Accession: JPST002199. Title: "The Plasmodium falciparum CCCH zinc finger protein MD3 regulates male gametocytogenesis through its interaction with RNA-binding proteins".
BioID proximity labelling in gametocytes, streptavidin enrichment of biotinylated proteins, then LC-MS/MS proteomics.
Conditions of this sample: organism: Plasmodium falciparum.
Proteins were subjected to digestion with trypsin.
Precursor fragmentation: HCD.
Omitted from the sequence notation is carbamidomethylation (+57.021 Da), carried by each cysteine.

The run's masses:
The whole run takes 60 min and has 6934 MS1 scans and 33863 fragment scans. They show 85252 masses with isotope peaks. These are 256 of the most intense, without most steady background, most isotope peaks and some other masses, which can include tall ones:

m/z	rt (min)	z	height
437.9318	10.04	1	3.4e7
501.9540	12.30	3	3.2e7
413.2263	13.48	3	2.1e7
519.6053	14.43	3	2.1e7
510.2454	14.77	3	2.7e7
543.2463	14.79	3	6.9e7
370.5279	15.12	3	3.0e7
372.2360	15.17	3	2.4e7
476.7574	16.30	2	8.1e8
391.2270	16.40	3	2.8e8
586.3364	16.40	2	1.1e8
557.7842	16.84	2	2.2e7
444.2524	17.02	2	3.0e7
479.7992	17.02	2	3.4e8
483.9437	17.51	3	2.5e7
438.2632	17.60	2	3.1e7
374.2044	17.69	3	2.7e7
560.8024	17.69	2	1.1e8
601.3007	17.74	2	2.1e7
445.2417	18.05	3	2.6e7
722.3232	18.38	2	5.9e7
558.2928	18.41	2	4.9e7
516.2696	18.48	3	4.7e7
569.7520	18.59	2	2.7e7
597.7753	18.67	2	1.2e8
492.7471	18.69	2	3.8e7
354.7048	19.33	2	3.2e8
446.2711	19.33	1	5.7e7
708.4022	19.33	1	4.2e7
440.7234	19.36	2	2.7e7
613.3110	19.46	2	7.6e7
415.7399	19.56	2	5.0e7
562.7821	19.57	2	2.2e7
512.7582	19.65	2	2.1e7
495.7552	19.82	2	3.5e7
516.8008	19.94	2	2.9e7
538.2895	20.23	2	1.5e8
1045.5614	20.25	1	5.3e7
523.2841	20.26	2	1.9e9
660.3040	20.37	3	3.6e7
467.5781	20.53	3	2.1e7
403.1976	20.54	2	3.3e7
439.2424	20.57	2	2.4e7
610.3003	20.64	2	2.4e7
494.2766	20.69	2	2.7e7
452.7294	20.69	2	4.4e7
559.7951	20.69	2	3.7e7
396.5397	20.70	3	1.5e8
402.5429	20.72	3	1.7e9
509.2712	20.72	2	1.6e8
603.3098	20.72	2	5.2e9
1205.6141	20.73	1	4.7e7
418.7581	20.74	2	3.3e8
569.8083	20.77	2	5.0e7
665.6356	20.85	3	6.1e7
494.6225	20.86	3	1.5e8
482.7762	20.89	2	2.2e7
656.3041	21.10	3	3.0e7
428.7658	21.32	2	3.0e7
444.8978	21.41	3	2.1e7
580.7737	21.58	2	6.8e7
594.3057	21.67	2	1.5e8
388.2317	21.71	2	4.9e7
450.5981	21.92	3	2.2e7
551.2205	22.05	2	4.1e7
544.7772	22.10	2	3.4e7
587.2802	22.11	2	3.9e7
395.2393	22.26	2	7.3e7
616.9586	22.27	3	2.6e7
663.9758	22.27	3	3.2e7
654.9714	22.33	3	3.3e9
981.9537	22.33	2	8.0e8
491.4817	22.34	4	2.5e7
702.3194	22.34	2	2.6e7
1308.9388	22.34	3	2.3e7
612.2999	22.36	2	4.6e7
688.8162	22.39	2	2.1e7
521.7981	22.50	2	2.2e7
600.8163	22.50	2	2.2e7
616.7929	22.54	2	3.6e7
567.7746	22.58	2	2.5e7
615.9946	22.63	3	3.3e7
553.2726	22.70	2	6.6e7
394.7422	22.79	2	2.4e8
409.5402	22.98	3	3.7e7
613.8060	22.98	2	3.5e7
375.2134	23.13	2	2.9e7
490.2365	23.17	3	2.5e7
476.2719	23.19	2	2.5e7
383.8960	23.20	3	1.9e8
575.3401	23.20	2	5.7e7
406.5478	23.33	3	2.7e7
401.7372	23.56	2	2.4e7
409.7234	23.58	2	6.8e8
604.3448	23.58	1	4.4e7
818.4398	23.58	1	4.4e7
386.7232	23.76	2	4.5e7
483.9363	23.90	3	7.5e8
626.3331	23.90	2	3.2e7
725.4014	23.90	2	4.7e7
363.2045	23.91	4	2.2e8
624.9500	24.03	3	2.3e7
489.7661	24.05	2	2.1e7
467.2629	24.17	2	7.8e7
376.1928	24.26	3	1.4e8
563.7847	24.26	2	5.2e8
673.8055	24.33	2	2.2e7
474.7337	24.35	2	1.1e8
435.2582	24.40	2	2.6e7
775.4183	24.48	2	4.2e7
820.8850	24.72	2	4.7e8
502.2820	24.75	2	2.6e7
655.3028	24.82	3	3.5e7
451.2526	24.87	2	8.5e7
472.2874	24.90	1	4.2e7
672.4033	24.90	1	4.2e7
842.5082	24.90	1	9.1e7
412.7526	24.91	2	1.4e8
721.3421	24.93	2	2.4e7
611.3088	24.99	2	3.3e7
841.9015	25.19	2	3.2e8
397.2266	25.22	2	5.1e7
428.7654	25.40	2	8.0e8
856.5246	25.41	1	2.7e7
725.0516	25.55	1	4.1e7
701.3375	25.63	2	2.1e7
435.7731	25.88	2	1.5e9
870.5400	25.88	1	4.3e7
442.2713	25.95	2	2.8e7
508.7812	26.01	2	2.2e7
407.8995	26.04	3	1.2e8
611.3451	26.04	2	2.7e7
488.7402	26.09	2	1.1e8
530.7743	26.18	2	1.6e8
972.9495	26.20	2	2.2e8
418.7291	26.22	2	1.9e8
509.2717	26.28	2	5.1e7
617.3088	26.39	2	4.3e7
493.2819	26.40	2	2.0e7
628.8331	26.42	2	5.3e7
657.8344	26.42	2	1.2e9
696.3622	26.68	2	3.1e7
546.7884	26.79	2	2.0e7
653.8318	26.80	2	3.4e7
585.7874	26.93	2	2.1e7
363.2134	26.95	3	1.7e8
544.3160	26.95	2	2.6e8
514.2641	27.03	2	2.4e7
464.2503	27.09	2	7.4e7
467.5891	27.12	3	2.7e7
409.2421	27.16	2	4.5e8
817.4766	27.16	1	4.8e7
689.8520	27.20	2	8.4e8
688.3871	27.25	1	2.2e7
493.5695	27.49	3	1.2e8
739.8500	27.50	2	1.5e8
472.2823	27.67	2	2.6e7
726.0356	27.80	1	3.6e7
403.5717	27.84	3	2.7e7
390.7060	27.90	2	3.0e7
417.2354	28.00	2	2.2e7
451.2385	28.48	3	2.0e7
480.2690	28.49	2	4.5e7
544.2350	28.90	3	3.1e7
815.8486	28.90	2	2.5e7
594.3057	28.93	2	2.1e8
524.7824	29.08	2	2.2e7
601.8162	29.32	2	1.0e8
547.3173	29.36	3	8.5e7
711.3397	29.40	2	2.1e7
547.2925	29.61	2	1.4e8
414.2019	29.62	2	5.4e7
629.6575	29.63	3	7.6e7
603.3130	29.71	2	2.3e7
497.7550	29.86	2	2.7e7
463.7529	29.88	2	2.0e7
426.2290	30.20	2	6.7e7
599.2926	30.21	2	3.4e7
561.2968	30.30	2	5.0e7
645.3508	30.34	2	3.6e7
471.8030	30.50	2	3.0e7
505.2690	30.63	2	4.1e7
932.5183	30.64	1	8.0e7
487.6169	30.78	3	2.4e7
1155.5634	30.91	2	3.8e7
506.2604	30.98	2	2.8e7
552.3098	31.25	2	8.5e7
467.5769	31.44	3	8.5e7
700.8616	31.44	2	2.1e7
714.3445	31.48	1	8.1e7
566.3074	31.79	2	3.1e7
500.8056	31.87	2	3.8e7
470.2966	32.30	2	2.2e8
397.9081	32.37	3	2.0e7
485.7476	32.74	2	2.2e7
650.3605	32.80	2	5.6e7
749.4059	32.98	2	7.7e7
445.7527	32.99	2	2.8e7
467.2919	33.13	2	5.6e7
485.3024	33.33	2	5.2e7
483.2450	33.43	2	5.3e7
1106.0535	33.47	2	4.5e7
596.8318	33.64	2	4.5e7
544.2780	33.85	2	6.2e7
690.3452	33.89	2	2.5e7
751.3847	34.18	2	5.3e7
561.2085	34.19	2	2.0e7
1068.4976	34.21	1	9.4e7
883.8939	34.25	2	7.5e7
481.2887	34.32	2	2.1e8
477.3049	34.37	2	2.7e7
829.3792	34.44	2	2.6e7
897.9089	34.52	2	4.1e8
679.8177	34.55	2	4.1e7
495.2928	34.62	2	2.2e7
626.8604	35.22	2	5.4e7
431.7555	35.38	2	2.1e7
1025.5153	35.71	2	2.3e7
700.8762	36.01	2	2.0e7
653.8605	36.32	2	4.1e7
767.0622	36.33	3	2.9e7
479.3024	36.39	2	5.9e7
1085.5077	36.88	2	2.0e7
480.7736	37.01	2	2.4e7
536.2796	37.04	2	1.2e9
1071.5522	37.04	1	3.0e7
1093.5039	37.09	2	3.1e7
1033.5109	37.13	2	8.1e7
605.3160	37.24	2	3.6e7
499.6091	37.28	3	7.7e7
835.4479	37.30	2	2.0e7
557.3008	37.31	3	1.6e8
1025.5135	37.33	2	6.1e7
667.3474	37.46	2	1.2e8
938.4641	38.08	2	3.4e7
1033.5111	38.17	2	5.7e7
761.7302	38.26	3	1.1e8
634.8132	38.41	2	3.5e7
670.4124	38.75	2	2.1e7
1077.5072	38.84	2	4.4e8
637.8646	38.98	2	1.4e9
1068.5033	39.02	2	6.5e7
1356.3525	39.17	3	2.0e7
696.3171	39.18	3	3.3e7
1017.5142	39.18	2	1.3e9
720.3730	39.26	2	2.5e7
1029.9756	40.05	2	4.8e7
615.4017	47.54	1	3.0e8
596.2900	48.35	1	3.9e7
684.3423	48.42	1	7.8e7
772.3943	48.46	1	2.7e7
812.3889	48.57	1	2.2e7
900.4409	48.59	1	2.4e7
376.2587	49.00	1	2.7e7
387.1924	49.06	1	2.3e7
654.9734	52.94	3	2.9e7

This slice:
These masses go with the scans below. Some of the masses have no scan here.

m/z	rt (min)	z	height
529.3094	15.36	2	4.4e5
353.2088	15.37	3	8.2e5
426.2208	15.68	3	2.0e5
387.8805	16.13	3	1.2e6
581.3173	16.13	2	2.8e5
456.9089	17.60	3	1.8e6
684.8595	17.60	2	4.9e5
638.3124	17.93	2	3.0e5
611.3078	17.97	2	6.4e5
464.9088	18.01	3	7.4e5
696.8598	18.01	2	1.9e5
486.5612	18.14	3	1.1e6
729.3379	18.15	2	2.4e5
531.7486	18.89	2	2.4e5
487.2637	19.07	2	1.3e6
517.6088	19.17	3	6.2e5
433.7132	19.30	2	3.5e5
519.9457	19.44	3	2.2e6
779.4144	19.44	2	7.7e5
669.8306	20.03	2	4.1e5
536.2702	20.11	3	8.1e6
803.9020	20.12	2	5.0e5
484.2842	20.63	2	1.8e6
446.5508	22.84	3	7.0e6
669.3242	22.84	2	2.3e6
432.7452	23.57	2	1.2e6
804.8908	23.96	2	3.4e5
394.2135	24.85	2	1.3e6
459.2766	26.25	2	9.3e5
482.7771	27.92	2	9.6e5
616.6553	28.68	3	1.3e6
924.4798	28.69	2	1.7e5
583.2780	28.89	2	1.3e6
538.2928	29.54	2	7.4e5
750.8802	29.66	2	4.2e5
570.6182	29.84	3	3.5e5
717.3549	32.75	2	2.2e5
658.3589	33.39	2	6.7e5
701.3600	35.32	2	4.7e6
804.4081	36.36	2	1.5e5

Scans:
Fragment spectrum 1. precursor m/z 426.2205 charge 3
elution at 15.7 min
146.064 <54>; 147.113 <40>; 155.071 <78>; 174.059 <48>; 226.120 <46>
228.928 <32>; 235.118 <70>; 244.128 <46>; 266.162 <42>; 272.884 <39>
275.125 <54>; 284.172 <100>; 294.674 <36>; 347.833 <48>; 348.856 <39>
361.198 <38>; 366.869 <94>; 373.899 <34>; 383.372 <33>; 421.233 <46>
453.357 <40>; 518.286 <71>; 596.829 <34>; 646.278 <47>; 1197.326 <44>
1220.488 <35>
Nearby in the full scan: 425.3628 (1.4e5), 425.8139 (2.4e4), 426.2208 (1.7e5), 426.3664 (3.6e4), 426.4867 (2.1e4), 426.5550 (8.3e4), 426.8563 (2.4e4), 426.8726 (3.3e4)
Sequences that fit:
1) (+42.01)-MDKQTLPHHK 90%
Peak annotations:
- a1, 146.064
- y1, 147.113
- b1, 174.059
- y2-H2O, 266.162
- y2, 284.172
- y3, 421.233
- y4, 518.286

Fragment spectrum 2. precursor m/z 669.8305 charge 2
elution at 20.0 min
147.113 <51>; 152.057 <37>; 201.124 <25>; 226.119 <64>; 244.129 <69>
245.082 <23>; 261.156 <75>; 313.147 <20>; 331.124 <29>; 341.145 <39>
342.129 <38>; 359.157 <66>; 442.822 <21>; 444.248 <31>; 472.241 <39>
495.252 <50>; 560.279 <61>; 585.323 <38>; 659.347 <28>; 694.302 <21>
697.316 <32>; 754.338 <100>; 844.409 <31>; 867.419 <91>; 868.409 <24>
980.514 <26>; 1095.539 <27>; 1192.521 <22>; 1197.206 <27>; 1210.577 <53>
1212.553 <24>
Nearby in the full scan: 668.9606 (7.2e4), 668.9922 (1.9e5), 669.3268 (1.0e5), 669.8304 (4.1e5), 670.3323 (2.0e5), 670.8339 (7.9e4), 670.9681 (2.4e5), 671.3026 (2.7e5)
Sequences that fit:
1) KDDIIGSDAYNK 99%
Peak annotations:
- y1, 147.113
- b2-H2O, 226.119
- b2, 244.129
- y2, 261.156
- int. GSDA, 331.124
- b3-H2O, 341.145
- b3-NH3, 342.129
- b3, 359.157
- a4, 444.248
- b4, 472.241
- y4, 495.252
- b5, 585.323
- y6, 697.316
- y7, 754.338
- b8, 844.409
- y8, 867.419
- y9, 980.514
- y10, 1095.539
- y11, 1210.577

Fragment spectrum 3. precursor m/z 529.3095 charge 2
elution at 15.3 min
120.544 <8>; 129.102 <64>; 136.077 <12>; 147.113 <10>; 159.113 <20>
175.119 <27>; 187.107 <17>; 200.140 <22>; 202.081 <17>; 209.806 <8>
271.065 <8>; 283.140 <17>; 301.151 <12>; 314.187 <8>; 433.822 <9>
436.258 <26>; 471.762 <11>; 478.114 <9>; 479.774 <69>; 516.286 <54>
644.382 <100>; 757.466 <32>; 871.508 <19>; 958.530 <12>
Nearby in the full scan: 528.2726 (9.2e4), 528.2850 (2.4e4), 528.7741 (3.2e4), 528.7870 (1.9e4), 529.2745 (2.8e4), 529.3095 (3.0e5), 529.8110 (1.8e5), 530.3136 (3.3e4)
Sequences that fit:
1) VSNIKNNLR 99%
Peak annotations:
- a2, 159.113
- y1, 175.119
- b2, 187.107
- int. SN, 202.081
- b3-H2O, 283.140
- b3, 301.151
- y7(2+), 436.258
- y8(2+), 479.774
- y4, 516.286
- y5, 644.382
- y6, 757.466
- y7, 871.508

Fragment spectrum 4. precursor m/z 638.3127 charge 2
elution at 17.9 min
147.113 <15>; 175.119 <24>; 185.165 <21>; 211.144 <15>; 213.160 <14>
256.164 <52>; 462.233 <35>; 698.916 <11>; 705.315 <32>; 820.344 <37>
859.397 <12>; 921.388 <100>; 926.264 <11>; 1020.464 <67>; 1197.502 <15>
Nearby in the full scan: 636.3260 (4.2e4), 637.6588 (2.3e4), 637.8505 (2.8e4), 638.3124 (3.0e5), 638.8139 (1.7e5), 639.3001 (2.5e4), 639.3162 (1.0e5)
Sequences that fit:
1) AAIVTDQDTGER 99%
Peak annotations:
- y1, 175.119
- int. IV-CO, 185.165
- int. IV, 213.160
- b3, 256.164
- y4, 462.233
- y6, 705.315
- y7, 820.344
- y8, 921.388
- y9, 1020.464

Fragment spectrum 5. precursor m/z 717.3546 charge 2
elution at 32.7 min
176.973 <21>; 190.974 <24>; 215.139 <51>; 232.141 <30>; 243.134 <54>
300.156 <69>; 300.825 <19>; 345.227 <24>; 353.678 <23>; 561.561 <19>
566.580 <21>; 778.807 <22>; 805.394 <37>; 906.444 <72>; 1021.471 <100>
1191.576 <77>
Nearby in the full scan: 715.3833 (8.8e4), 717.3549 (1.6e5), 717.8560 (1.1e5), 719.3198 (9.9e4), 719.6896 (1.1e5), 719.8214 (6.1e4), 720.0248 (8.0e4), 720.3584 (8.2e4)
Sequences that fit:
1) LEGLDTGW(+31.99)NALGR 85%
2) anything else 15%
Peak annotations:
- a2, 215.139
- y2, 232.141
- b2, 243.134
- b3, 300.156
- y3, 345.227
- y7, 805.394
- y8, 906.444
- y9, 1021.471
- y11, 1191.576

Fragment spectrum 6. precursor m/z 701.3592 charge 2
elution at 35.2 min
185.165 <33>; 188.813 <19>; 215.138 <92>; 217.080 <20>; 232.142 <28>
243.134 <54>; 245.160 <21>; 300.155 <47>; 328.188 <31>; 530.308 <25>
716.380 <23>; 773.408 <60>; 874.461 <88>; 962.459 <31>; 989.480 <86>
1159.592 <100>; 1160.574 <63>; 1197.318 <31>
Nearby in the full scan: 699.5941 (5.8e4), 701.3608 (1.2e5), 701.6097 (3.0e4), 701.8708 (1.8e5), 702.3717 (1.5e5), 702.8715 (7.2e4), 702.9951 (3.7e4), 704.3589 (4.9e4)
Compared with scan 5, this peptide measures about 31.99 Da lighter. Recurring here: scan 5's b2, b3 and y2. Shifted by that mass: scan 5's y7 to 773.408, y8 to 874.461, y9 to 989.480, y11 to 1159.592.
Sequences that fit:
1) LEGLDTGWNALGR 99%
Peak annotations:
- a2, 215.138
- y2, 232.142
- b2, 243.134
- b3, 300.155
- y5, 530.308
- y6, 716.380
- y7, 773.408
- y8, 874.461
- y9, 989.480
- y11, 1159.592

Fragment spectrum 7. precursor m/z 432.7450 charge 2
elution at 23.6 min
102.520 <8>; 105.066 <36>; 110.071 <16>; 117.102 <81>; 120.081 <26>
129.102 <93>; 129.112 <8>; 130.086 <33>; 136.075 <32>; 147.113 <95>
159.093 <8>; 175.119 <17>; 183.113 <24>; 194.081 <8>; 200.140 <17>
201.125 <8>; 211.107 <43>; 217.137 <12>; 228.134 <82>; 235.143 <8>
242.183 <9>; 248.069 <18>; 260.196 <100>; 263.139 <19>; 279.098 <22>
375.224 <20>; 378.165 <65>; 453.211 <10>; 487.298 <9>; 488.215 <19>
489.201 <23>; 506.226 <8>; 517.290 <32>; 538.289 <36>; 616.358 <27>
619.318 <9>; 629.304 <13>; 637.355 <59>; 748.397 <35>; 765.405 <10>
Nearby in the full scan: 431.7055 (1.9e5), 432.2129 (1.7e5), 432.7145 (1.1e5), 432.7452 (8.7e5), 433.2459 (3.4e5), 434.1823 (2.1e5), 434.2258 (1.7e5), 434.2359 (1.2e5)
Sequences that fit:
1) VQVYDIK 99%
Peak annotations:
- y1-H2O, 129.102
- y1-NH3, 130.086
- imm. Y, 136.075
- y1, 147.113
- a2, 200.140
- b2-NH3, 211.107
- b2, 228.134
- int. VY-CO, 235.143
- y2, 260.196
- int. VY, 263.139
- int. YD, 279.098
- y3, 375.224
- int. VYD, 378.165
- int. QVYD, 506.226
- y4, 538.289
- y5, 637.355

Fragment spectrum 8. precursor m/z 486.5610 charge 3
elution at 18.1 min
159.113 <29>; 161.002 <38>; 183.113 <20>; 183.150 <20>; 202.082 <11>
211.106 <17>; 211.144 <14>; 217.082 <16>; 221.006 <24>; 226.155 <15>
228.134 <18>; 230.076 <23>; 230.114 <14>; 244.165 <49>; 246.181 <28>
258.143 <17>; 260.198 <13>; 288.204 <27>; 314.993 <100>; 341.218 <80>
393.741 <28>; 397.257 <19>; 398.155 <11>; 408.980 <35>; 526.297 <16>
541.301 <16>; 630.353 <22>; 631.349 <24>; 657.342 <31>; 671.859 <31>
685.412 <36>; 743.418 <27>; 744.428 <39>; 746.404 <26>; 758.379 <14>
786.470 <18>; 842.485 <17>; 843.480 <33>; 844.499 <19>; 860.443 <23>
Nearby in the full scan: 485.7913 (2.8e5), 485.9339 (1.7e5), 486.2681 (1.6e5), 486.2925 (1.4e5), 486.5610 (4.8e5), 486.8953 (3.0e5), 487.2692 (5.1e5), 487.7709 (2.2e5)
Sequences that fit:
1) INDENNTMEHIK 90%
Peak annotations:
- b2-NH3, 211.106
- b2, 228.134
- y2, 260.198
- y3, 397.257
- y4, 526.297
- y5, 657.342
- y6, 758.379

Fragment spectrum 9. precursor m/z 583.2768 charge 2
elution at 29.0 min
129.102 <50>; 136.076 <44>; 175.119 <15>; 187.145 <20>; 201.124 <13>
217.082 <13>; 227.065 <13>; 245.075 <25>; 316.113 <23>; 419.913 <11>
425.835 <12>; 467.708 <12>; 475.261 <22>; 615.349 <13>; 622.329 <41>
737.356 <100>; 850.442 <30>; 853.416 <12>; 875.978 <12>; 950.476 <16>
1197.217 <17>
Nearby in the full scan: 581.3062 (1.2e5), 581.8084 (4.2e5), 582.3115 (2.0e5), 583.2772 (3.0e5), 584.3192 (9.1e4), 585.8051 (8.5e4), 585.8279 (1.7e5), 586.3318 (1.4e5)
Sequences that fit:
1) EDALDFSNVR 99%
Peak annotations:
- y1, 175.119
- a2, 217.082
- b2-H2O, 227.065
- b2, 245.075
- b3, 316.113
- y4, 475.261
- y5, 622.329
- y6, 737.356
- y7, 850.442

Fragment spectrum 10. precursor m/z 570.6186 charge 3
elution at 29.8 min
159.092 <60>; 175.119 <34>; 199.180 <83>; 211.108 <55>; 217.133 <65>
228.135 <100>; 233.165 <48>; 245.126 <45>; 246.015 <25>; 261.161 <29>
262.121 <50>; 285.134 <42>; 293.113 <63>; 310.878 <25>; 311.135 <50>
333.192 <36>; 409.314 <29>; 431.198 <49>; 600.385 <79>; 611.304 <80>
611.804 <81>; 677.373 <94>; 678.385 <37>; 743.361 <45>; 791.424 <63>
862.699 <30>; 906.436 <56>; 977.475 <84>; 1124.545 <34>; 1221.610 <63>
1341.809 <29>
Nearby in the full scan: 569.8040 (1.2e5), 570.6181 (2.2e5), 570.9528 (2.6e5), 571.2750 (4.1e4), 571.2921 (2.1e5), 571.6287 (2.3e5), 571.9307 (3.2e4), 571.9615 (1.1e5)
Sequences that fit:
1) VQFNPFADNPNYRK 99%
Peak annotations:
- b2-NH3, 211.108
- b2, 228.135
- y10(2+), 611.304
- y10(2+) M+1, 611.804
- y5, 677.373
- y6, 791.424
- y7, 906.436
- y8, 977.475
- y9, 1124.545
- y10, 1221.610

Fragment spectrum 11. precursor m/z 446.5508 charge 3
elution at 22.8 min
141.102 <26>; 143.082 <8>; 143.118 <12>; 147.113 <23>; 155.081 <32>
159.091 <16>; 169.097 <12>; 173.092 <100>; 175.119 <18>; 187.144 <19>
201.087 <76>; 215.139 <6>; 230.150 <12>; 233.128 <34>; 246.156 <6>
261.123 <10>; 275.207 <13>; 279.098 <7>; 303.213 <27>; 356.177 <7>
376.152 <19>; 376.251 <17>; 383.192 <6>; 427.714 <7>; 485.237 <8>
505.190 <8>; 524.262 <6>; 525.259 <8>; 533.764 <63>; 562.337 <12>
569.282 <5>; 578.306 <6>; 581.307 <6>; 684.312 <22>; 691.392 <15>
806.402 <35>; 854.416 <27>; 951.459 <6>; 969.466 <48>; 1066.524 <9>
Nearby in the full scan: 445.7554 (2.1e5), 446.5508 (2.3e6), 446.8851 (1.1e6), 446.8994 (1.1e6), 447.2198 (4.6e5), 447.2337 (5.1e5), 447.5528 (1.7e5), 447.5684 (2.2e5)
Sequences that fit:
1) AEAPYDEWTKK 99%
Peak annotations:
- int. AP-CO, 141.102
- y1, 147.113
- imm. W, 159.091
- int. AP, 169.097
- a2, 173.092
- b2, 201.087
- int. TK, 230.150
- int. PY-CO, 233.128
- int. PY, 261.123
- y2, 275.207
- int. YD, 279.098
- y8(3+), 356.177
- int. PYD, 376.152
- y3, 376.251
- y7(2+), 485.237
- int. PYDE, 505.190
- y8(2+), 533.764
- y4, 562.337
- y9(2+), 569.282
- y6, 806.402
- y7-H2O, 951.459
- y7, 969.466
- y8, 1066.524

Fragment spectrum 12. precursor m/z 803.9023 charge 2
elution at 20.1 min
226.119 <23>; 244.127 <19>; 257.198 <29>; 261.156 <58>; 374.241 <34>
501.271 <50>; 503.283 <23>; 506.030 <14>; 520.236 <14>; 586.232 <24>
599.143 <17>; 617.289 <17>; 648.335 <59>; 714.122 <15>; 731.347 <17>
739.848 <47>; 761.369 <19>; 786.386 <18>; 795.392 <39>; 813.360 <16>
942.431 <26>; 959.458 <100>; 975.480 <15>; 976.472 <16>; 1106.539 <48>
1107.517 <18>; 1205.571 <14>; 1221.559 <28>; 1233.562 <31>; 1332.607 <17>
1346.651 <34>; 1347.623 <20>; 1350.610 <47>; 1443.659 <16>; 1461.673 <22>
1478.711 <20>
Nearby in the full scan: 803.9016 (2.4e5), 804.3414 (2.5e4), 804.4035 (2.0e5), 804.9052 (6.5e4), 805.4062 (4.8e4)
Sequences that fit:
1) KKEDFPTEEELNK 99%
Peak annotations:
- y2-NH3, 244.127
- b2, 257.198
- y2, 261.156
- y3, 374.241
- b4, 501.271
- y4, 503.283
- b10(2+), 617.289
- b5, 648.335
- y12-NH3(2+), 731.347
- y6, 761.369
- parent-NH3(2+), 795.392
- b8, 975.480
- y9, 1106.539
- a10, 1205.571
- y10, 1221.559
- b10, 1233.562
- y11-H2O, 1332.607
- b11, 1346.651
- y11, 1350.610
- b12-NH3, 1443.659
- y12-NH3, 1461.673
- y12, 1478.711

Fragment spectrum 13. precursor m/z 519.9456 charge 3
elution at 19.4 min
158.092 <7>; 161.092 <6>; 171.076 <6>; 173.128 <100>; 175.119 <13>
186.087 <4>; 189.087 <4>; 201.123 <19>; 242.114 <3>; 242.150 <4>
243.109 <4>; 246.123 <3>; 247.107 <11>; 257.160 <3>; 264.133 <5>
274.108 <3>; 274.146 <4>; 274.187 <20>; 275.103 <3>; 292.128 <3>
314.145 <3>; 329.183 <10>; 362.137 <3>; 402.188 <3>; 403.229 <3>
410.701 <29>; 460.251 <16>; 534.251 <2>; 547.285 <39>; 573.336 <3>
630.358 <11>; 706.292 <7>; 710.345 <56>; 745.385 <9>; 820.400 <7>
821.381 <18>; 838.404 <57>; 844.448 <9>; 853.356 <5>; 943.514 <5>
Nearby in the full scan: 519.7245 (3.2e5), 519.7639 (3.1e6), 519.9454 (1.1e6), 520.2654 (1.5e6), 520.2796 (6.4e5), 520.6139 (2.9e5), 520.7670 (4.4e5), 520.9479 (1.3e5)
Sequences that fit:
1) STANQLVVDGPSKGGK 90%
Peak annotations:
- a2, 161.092
- b2-H2O, 171.076
- b2, 189.087
- b3-H2O, 242.114
- y6, 573.336
- y7, 630.358
- y8, 745.385
- y9, 844.448
- y10, 943.514

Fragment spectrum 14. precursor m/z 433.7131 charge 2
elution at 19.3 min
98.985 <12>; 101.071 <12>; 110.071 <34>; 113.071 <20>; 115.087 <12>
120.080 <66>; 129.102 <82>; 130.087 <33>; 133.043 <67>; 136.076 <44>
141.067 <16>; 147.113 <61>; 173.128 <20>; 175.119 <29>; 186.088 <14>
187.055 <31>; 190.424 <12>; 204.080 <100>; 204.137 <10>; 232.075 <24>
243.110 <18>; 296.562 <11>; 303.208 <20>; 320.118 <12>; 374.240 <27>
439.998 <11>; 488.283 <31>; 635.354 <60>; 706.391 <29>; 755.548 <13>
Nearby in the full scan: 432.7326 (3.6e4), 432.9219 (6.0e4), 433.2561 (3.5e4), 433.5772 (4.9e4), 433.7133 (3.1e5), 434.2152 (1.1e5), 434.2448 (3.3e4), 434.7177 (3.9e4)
Sequences that fit:
1) CAFNAGVK 99%
Peak annotations:
- imm. F, 120.080
- y1-H2O, 129.102
- y1-NH3, 130.087
- a1, 133.043
- y1, 147.113
- int. NA, 186.088
- a2, 204.080
- b2, 232.075
- int. NAG, 243.110
- y4, 374.240
- y5, 488.283
- y6, 635.354
- y7, 706.391

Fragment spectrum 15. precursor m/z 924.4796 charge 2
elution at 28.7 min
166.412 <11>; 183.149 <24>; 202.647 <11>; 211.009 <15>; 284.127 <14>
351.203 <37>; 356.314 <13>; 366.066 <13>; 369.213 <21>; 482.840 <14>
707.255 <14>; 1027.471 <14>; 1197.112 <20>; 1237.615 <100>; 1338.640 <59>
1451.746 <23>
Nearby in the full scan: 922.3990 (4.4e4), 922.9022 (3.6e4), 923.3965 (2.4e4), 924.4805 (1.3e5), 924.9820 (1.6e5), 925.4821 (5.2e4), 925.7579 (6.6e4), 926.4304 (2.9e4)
Sequences that fit:
1) EGPIITPLEGEQAGTAHK 90%
Peak annotations:
- b3, 284.127
- y10, 1027.471
- y12, 1237.615
- y13, 1338.640
- y14, 1451.746

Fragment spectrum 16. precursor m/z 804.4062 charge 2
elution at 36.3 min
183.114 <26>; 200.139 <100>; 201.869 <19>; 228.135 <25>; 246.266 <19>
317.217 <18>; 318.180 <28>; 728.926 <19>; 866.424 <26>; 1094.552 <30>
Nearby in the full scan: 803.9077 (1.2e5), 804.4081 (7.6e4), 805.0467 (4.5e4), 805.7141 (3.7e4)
Sequences that fit:
1) NIDGLDLSTNFVNGK selected as M+1 75%
2) anything else 25%
Peak annotations:
- a2, 200.139
- b2, 228.135
- y3, 318.180
- y8, 866.424
- y10, 1094.552

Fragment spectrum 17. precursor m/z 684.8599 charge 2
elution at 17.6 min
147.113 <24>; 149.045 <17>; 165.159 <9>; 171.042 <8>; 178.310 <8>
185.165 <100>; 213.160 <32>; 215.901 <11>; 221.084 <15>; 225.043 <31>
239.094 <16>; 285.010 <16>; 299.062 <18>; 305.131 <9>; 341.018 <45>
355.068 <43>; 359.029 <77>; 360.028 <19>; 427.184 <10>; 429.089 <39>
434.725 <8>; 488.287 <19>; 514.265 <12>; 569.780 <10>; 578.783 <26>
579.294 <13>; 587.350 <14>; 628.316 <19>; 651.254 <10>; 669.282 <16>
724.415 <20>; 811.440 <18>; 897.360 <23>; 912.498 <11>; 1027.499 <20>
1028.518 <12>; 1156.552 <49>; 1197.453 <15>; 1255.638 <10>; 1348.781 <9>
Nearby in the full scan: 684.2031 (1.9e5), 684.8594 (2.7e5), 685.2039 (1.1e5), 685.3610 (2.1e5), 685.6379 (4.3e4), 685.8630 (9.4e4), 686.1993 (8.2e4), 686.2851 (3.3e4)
Sequences that fit:
1) IVEDTSHVNNIK 99%
Peak annotations:
- y1, 147.113
- a2, 185.165
- b2, 213.160
- y4, 488.287
- y9(2+), 514.265
- y10-H2O(2+), 569.780
- y10(2+), 578.783
- y5, 587.350
- y11(2+), 628.316
- y6, 724.415
- y7, 811.440
- y8, 912.498
- y9, 1027.499
- y10, 1156.552
- y11, 1255.638

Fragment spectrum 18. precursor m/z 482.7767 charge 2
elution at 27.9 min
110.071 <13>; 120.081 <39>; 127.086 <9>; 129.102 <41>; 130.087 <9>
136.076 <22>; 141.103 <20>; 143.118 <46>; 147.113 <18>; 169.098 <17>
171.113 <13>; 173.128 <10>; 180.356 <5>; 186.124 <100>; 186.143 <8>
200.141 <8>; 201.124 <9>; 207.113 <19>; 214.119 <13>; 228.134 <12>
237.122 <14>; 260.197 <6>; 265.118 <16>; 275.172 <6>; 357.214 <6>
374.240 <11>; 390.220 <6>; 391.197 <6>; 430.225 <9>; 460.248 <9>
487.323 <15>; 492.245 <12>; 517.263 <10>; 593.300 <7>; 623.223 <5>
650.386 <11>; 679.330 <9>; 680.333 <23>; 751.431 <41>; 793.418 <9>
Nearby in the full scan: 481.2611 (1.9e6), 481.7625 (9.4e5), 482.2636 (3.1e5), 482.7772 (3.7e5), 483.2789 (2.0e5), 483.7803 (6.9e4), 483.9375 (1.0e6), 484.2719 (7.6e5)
Sequences that fit:
1) NVTYLNIK 99%
Peak annotations:
- y1-H2O, 129.102
- y1-NH3, 130.087
- imm. Y, 136.076
- y1, 147.113
- a2, 186.124
- b2, 214.119
- y2, 260.197
- y3-NH3, 357.214
- y3, 374.240
- int. YLN, 391.197
- y4, 487.323
- int. TYLN, 492.245
- y5, 650.386
- y6, 751.431

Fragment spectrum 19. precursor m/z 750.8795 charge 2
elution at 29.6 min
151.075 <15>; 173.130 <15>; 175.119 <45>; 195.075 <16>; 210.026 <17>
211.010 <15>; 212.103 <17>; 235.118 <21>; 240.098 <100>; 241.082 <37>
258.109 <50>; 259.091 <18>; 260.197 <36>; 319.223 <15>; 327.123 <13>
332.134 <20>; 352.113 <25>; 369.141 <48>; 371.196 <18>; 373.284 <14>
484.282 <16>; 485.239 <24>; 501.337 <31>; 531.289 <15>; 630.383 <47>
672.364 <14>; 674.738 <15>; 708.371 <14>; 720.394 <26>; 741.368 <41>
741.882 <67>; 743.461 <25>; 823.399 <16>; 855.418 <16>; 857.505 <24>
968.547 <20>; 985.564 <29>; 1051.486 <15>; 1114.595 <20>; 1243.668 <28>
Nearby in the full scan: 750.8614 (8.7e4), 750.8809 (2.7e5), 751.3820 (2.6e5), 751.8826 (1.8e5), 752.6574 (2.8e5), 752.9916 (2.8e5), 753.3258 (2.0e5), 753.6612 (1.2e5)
Sequences that fit:
1) EQEEQNIEQIIK 99%
Peak annotations:
- b2-H2O, 240.098
- b2-NH3, 241.082
- b2, 258.109
- int. EE, 259.091
- y2, 260.197
- b3-H2O, 369.141
- y3, 373.284
- y8-H2O(2+), 484.282
- y4, 501.337
- y5, 630.383
- parent-H2O(2+), 741.882
- y6, 743.461
- y7, 857.505
- y8-NH3, 968.547
- y8, 985.564
- y9, 1114.595
- y10, 1243.668

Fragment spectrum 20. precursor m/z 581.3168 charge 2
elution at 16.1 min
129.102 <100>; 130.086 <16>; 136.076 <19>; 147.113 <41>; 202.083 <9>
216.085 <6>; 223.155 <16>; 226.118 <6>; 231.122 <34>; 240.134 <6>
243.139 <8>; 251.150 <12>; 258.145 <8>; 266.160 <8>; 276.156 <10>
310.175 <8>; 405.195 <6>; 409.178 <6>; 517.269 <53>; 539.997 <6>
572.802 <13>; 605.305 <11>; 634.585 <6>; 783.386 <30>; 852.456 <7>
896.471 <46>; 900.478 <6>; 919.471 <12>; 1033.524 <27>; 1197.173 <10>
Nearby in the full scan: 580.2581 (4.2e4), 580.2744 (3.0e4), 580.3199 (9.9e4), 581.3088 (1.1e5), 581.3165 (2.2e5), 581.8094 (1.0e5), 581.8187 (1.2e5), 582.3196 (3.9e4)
Sequences that fit:
1) KHIESLGSYK 99%
Peak annotations:
- y1-H2O, 129.102
- y1-NH3, 130.086
- imm. Y, 136.076
- y1, 147.113
- int. HI-CO, 223.155
- int. SLG-H2O, 240.134
- int. HI, 251.150
- int. SLG, 258.145
- b2, 266.160
- y2, 310.175
- y9(2+), 517.269
- parent-NH3(2+), 572.802
- y7, 783.386
- b8, 852.456
- y8, 896.471
- y9, 1033.524

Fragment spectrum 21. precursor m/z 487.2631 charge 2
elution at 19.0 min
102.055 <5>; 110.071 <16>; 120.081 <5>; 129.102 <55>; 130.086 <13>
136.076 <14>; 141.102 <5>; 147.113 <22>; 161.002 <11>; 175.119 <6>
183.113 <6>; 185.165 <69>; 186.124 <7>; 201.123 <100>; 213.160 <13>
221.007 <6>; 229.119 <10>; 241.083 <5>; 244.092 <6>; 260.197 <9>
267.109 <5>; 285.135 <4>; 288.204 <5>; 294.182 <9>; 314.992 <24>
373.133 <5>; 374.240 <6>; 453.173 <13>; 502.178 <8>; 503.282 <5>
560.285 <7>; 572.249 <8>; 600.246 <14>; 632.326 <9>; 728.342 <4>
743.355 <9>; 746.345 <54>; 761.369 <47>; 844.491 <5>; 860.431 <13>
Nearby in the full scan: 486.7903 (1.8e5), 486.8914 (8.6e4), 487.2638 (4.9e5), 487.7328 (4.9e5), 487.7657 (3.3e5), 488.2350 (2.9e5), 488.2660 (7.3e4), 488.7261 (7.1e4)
Sequences that fit:
1) LVEEENIK 99%
Peak annotations:
- imm. E, 102.055
- y1-H2O, 129.102
- y1-NH3, 130.086
- y1, 147.113
- a2, 185.165
- b2, 213.160
- y2, 260.197
- int. EEN, 373.133
- y3, 374.240
- int. EEEN, 502.178
- y4, 503.282
- y5, 632.326
- y6-H2O, 743.355
- y6, 761.369
- y7, 860.431

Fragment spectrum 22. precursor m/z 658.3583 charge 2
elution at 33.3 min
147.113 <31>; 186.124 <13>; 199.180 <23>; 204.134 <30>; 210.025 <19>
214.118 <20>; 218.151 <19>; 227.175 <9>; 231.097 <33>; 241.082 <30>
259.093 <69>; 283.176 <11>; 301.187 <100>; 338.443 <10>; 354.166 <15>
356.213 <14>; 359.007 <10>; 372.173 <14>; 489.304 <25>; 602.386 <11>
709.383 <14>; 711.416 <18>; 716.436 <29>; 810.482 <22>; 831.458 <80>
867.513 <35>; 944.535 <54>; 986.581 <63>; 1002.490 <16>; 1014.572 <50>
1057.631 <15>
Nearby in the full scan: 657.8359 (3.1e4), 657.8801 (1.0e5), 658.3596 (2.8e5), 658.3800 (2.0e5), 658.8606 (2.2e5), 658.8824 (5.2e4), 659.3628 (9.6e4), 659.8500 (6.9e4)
Sequences that fit:
1) EEIIDNLGTIAK 99%
Peak annotations:
- y1, 147.113
- int. II-CO, 199.180
- y2, 218.151
- int. II, 227.175
- a2, 231.097
- b2-H2O, 241.082
- b2, 259.093
- b3-H2O, 354.166
- b3, 372.173
- y5, 489.304
- y6, 602.386
- y7, 716.436
- y8, 831.458
- y9, 944.535
- y10, 1057.631

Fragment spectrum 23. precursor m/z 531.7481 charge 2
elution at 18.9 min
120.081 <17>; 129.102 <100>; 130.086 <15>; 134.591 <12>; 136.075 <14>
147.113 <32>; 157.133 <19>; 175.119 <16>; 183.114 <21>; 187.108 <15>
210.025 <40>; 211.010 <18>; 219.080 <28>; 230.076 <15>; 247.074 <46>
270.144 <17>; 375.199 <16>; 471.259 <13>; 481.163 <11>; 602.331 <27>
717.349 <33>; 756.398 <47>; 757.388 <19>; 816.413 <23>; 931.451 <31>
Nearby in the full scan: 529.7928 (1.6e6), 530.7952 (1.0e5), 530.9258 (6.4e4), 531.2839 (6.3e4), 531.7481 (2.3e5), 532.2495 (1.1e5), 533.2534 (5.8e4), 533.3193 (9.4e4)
Sequences that fit:
1) MDVDNINNK 99%
Peak annotations:
- y1-H2O, 129.102
- y1-NH3, 130.086
- y1, 147.113
- a2, 219.080
- int. DN, 230.076
- b2, 247.074
- y3, 375.199
- y4-NH3, 471.259
- y5, 602.331
- y6, 717.349
- y7, 816.413
- y8, 931.451

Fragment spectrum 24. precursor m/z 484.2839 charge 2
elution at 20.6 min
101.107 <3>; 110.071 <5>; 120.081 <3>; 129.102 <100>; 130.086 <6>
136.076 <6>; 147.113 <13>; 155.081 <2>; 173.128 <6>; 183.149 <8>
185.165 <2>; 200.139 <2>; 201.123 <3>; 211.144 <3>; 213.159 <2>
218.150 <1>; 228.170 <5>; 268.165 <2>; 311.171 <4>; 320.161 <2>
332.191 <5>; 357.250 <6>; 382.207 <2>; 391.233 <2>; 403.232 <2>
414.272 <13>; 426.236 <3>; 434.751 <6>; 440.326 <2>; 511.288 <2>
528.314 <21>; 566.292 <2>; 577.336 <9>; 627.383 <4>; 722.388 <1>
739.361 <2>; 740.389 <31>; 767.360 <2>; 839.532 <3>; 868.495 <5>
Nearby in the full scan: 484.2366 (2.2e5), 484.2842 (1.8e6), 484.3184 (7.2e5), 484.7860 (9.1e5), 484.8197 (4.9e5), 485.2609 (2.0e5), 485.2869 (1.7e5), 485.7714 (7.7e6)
Sequences that fit:
1) VKYYGPLK 99%
Peak annotations:
- imm. K, 101.107
- y1-H2O, 129.102
- y1-NH3, 130.086
- imm. Y, 136.076
- y1, 147.113
- b2-NH3, 211.144
- b2, 228.170
- int. GPL, 268.165
- y3, 357.250
- b3, 391.233
- y4, 414.272
- y7-NH3(2+), 426.236
- y7(2+), 434.751
- y5, 577.336
- y7, 868.495

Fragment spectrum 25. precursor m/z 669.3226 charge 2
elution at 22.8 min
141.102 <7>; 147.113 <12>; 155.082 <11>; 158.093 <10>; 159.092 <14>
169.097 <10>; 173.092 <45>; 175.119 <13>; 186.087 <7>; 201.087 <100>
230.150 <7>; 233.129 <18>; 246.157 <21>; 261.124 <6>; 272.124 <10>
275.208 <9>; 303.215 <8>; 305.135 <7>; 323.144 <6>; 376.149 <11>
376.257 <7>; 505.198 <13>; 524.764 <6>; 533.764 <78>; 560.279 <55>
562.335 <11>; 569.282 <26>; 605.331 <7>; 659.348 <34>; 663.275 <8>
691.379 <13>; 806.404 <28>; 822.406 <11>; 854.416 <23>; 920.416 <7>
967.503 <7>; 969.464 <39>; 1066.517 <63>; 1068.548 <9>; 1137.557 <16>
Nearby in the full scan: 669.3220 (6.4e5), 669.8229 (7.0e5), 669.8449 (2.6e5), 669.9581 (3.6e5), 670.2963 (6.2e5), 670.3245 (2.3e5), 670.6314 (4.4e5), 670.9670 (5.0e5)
Same neutral mass as scan 11, at another charge and at about the same time. Recurring here: that scan's y2, y3, y4, y6, y7, y8, y8(2+) and y9(2+).
Sequences that fit:
1) AEAPYDEWTKK 99%
Peak annotations:
- int. AP-CO, 141.102
- y1, 147.113
- imm. W, 159.092
- int. AP, 169.097
- a2, 173.092
- b2, 201.087
- int. TK, 230.150
- int. PY-CO, 233.129
- int. PY, 261.124
- b3, 272.124
- y2, 275.208
- int. PYD, 376.149
- y3, 376.257
- y8(2+), 533.764
- y9-H2O(2+), 560.279
- y4, 562.335
- y9(2+), 569.282
- y5, 691.379
- y6, 806.404
- y7, 969.464
- y8, 1066.517
- y9, 1137.557

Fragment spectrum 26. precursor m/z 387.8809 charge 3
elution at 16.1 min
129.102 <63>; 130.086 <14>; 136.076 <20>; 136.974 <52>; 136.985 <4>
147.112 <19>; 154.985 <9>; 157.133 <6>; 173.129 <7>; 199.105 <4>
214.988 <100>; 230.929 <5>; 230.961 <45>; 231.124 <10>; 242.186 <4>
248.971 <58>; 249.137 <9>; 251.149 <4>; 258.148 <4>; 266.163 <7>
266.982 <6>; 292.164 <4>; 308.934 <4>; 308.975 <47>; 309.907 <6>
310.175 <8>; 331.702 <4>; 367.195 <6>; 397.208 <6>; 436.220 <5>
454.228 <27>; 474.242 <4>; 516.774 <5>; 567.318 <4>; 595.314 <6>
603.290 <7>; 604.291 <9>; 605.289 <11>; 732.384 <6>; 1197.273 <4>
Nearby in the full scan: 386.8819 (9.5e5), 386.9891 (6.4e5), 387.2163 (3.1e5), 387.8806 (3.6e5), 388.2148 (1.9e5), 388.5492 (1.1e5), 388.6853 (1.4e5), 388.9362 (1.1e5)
Same neutral mass as scan 20, at another charge and at about the same time. The peaks in common include that scan's b2, y1 and y2.
Sequences that fit:
1) KHIESLGSYK 99%
Peak annotations:
- y1-H2O, 129.102
- y1-NH3, 130.086
- imm. Y, 136.076
- y1, 147.112
- y3(2+), 199.105
- b2-NH3, 249.137
- b2, 266.163
- y2-H2O, 292.164
- y2, 310.175
- y3, 397.208
- y4-H2O, 436.220
- y4, 454.228
- y5, 567.318
- b5, 595.314

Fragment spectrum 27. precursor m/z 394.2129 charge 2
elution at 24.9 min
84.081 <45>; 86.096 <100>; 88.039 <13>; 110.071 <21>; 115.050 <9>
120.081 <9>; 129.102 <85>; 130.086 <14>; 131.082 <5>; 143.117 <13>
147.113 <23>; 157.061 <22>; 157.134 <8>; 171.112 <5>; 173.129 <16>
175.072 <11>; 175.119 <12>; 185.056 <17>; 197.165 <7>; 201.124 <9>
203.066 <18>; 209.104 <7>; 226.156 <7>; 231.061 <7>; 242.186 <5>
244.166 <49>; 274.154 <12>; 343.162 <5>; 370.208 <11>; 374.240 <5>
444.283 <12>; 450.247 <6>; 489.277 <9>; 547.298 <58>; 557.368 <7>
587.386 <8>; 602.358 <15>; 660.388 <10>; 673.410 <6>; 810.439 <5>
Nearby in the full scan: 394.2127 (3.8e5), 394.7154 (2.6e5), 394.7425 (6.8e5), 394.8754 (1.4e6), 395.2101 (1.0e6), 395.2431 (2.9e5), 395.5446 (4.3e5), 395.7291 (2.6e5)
Sequences that fit:
1) DDLSLPK 98%
Peak annotations:
- imm. K-NH3, 84.081
- imm. L/I, 86.096
- a1, 88.039
- y1-H2O, 129.102
- y1-NH3, 130.086
- y1, 147.113
- a2, 203.066
- y2-H2O, 226.156
- b2, 231.061
- y2, 244.166
- y4, 444.283
- y5, 557.368

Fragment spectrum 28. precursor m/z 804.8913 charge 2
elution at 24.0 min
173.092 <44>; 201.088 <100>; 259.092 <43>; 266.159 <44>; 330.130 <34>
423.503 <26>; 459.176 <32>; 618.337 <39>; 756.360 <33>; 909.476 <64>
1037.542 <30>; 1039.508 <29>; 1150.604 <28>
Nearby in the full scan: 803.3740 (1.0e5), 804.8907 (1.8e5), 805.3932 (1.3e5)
Sequences that fit:
1) AEEELQYQTEQIK 99%
Peak annotations:
- a2, 173.092
- b2, 201.088
- int. EE, 259.092
- b3, 330.130
- b4, 459.176
- y5, 618.337
- y7, 909.476
- y8, 1037.542
- y9, 1150.604

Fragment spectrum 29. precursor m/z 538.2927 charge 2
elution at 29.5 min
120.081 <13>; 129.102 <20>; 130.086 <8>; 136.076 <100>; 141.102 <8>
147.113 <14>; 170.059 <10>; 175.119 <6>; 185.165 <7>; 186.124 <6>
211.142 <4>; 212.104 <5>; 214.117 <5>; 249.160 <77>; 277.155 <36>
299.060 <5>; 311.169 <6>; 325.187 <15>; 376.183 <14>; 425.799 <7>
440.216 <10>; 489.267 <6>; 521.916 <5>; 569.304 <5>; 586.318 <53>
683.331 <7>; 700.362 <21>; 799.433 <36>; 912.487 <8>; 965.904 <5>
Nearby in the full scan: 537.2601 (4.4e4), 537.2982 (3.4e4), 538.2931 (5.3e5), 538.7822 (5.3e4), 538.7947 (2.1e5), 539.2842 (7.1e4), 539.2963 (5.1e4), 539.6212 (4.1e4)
Sequences that fit:
1) YLVNPLNDK 99%
Peak annotations:
- y1-H2O, 129.102
- y1-NH3, 130.086
- imm. Y, 136.076
- y1, 147.113
- int. VN-CO, 186.124
- int. PL, 211.142
- int. NP, 212.104
- int. VN, 214.117
- a2, 249.160
- b2, 277.155
- int. VNP, 311.169
- int. NPL, 325.187
- y3, 376.183
- int. PLND, 440.216
- y4, 489.267
- b5-H2O, 569.304
- y5, 586.318
- y6-NH3, 683.331
- y6, 700.362
- y7, 799.433

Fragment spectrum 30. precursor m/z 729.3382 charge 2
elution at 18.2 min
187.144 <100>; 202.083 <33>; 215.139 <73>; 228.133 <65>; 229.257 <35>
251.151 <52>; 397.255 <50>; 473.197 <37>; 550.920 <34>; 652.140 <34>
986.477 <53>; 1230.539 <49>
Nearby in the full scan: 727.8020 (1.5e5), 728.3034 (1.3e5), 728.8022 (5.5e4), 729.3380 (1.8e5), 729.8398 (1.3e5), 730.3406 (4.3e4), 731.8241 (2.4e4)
Sequences that fit:
1) INDENNTMEHIK 90%
Peak annotations:
- b2, 228.133
- y3, 397.255
- y8, 986.477
- y10, 1230.539

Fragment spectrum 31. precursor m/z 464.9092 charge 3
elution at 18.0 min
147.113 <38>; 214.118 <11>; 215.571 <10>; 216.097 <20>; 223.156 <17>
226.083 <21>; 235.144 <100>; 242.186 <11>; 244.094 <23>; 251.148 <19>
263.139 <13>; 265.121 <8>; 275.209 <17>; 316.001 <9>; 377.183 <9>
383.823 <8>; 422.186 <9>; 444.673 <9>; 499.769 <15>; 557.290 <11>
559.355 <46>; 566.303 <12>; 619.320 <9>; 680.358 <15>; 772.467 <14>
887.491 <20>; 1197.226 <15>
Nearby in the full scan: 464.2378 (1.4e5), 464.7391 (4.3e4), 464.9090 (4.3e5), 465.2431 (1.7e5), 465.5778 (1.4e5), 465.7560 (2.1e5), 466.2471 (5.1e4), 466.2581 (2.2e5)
Sequences that fit:
1) YVNEDNVGNLKK 99%
Peak annotations:
- y1, 147.113
- int. VN, 214.118
- int. NE-CO, 216.097
- int. NE-H2O, 226.083
- a2, 235.144
- int. LK, 242.186
- int. NE, 244.094
- b2, 263.139
- y2, 275.209
- b3, 377.183
- y9-H2O(2+), 499.769
- y5, 559.355
- y7, 772.467
- y8, 887.491

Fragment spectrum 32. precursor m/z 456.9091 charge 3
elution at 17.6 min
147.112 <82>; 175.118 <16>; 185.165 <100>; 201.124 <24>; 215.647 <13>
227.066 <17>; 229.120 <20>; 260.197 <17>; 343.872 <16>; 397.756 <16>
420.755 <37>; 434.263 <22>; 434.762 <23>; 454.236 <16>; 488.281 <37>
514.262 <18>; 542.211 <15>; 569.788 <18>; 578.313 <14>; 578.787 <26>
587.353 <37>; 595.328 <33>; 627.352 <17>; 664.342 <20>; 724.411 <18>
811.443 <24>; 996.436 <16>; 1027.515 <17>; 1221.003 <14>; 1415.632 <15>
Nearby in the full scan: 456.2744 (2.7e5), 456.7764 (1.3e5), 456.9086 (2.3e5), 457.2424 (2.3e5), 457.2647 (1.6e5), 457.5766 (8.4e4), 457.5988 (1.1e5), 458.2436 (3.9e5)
The same neutral mass as scan 17, in a different charge state and at about the same time. Recurring here: that scan's y1, y4, y5, y6, y7, y9, y9(2+) and y10(2+).
Sequences that fit:
1) IVEDTSHVNNIK 99%
Peak annotations:
- y1, 147.112
- a2, 185.165
- int. VE-CO, 201.124
- int. VE, 229.120
- y2, 260.197
- y4, 488.281
- y9(2+), 514.262
- y10(2+), 578.787
- y5, 587.353
- y6, 724.411
- y7, 811.443
- y9, 1027.515

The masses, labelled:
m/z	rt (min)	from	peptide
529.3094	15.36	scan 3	VSNIKNNLR
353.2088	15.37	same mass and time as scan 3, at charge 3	VSNIKNNLR
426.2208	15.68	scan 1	(+42.01)-MDKQTLPHHK
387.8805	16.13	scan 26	KHIESLGSYK
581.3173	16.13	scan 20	KHIESLGSYK
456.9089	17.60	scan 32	IVEDTSHVNNIK
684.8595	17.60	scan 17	IVEDTSHVNNIK
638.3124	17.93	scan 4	AAIVTDQDTGER
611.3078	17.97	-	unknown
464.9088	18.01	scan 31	YVNEDNVGNLKK
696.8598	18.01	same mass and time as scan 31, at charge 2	YVNEDNVGNLKK
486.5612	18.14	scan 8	INDENNTMEHIK
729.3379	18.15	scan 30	INDENNTMEHIK
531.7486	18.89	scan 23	MDVDNINNK
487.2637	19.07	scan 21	LVEEENIK
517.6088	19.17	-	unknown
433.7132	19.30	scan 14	CAFNAGVK
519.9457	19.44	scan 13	STANQLVVDGPSKGGK
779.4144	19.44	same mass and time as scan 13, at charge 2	STANQLVVDGPSKGGK
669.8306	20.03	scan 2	KDDIIGSDAYNK
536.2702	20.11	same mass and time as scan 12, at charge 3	KKEDFPTEEELNK
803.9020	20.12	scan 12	KKEDFPTEEELNK
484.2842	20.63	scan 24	VKYYGPLK
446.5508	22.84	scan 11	AEAPYDEWTKK
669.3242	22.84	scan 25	AEAPYDEWTKK
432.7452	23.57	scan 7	VQVYDIK
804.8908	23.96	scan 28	AEEELQYQTEQIK
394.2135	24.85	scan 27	DDLSLPK
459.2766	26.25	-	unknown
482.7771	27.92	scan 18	NVTYLNIK
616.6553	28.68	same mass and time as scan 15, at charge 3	EGPIITPLEGEQAGTAHK
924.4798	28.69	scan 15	EGPIITPLEGEQAGTAHK
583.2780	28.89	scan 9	EDALDFSNVR
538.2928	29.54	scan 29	YLVNPLNDK
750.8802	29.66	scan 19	EQEEQNIEQIIK
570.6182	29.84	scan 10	VQFNPFADNPNYRK
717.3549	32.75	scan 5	LEGLDTGW(+31.99)NALGR
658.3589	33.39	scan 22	EEIIDNLGTIAK
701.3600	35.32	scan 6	LEGLDTGWNALGR
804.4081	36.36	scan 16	NIDGLDLSTNFVNGK selected as M+1 (uncertain)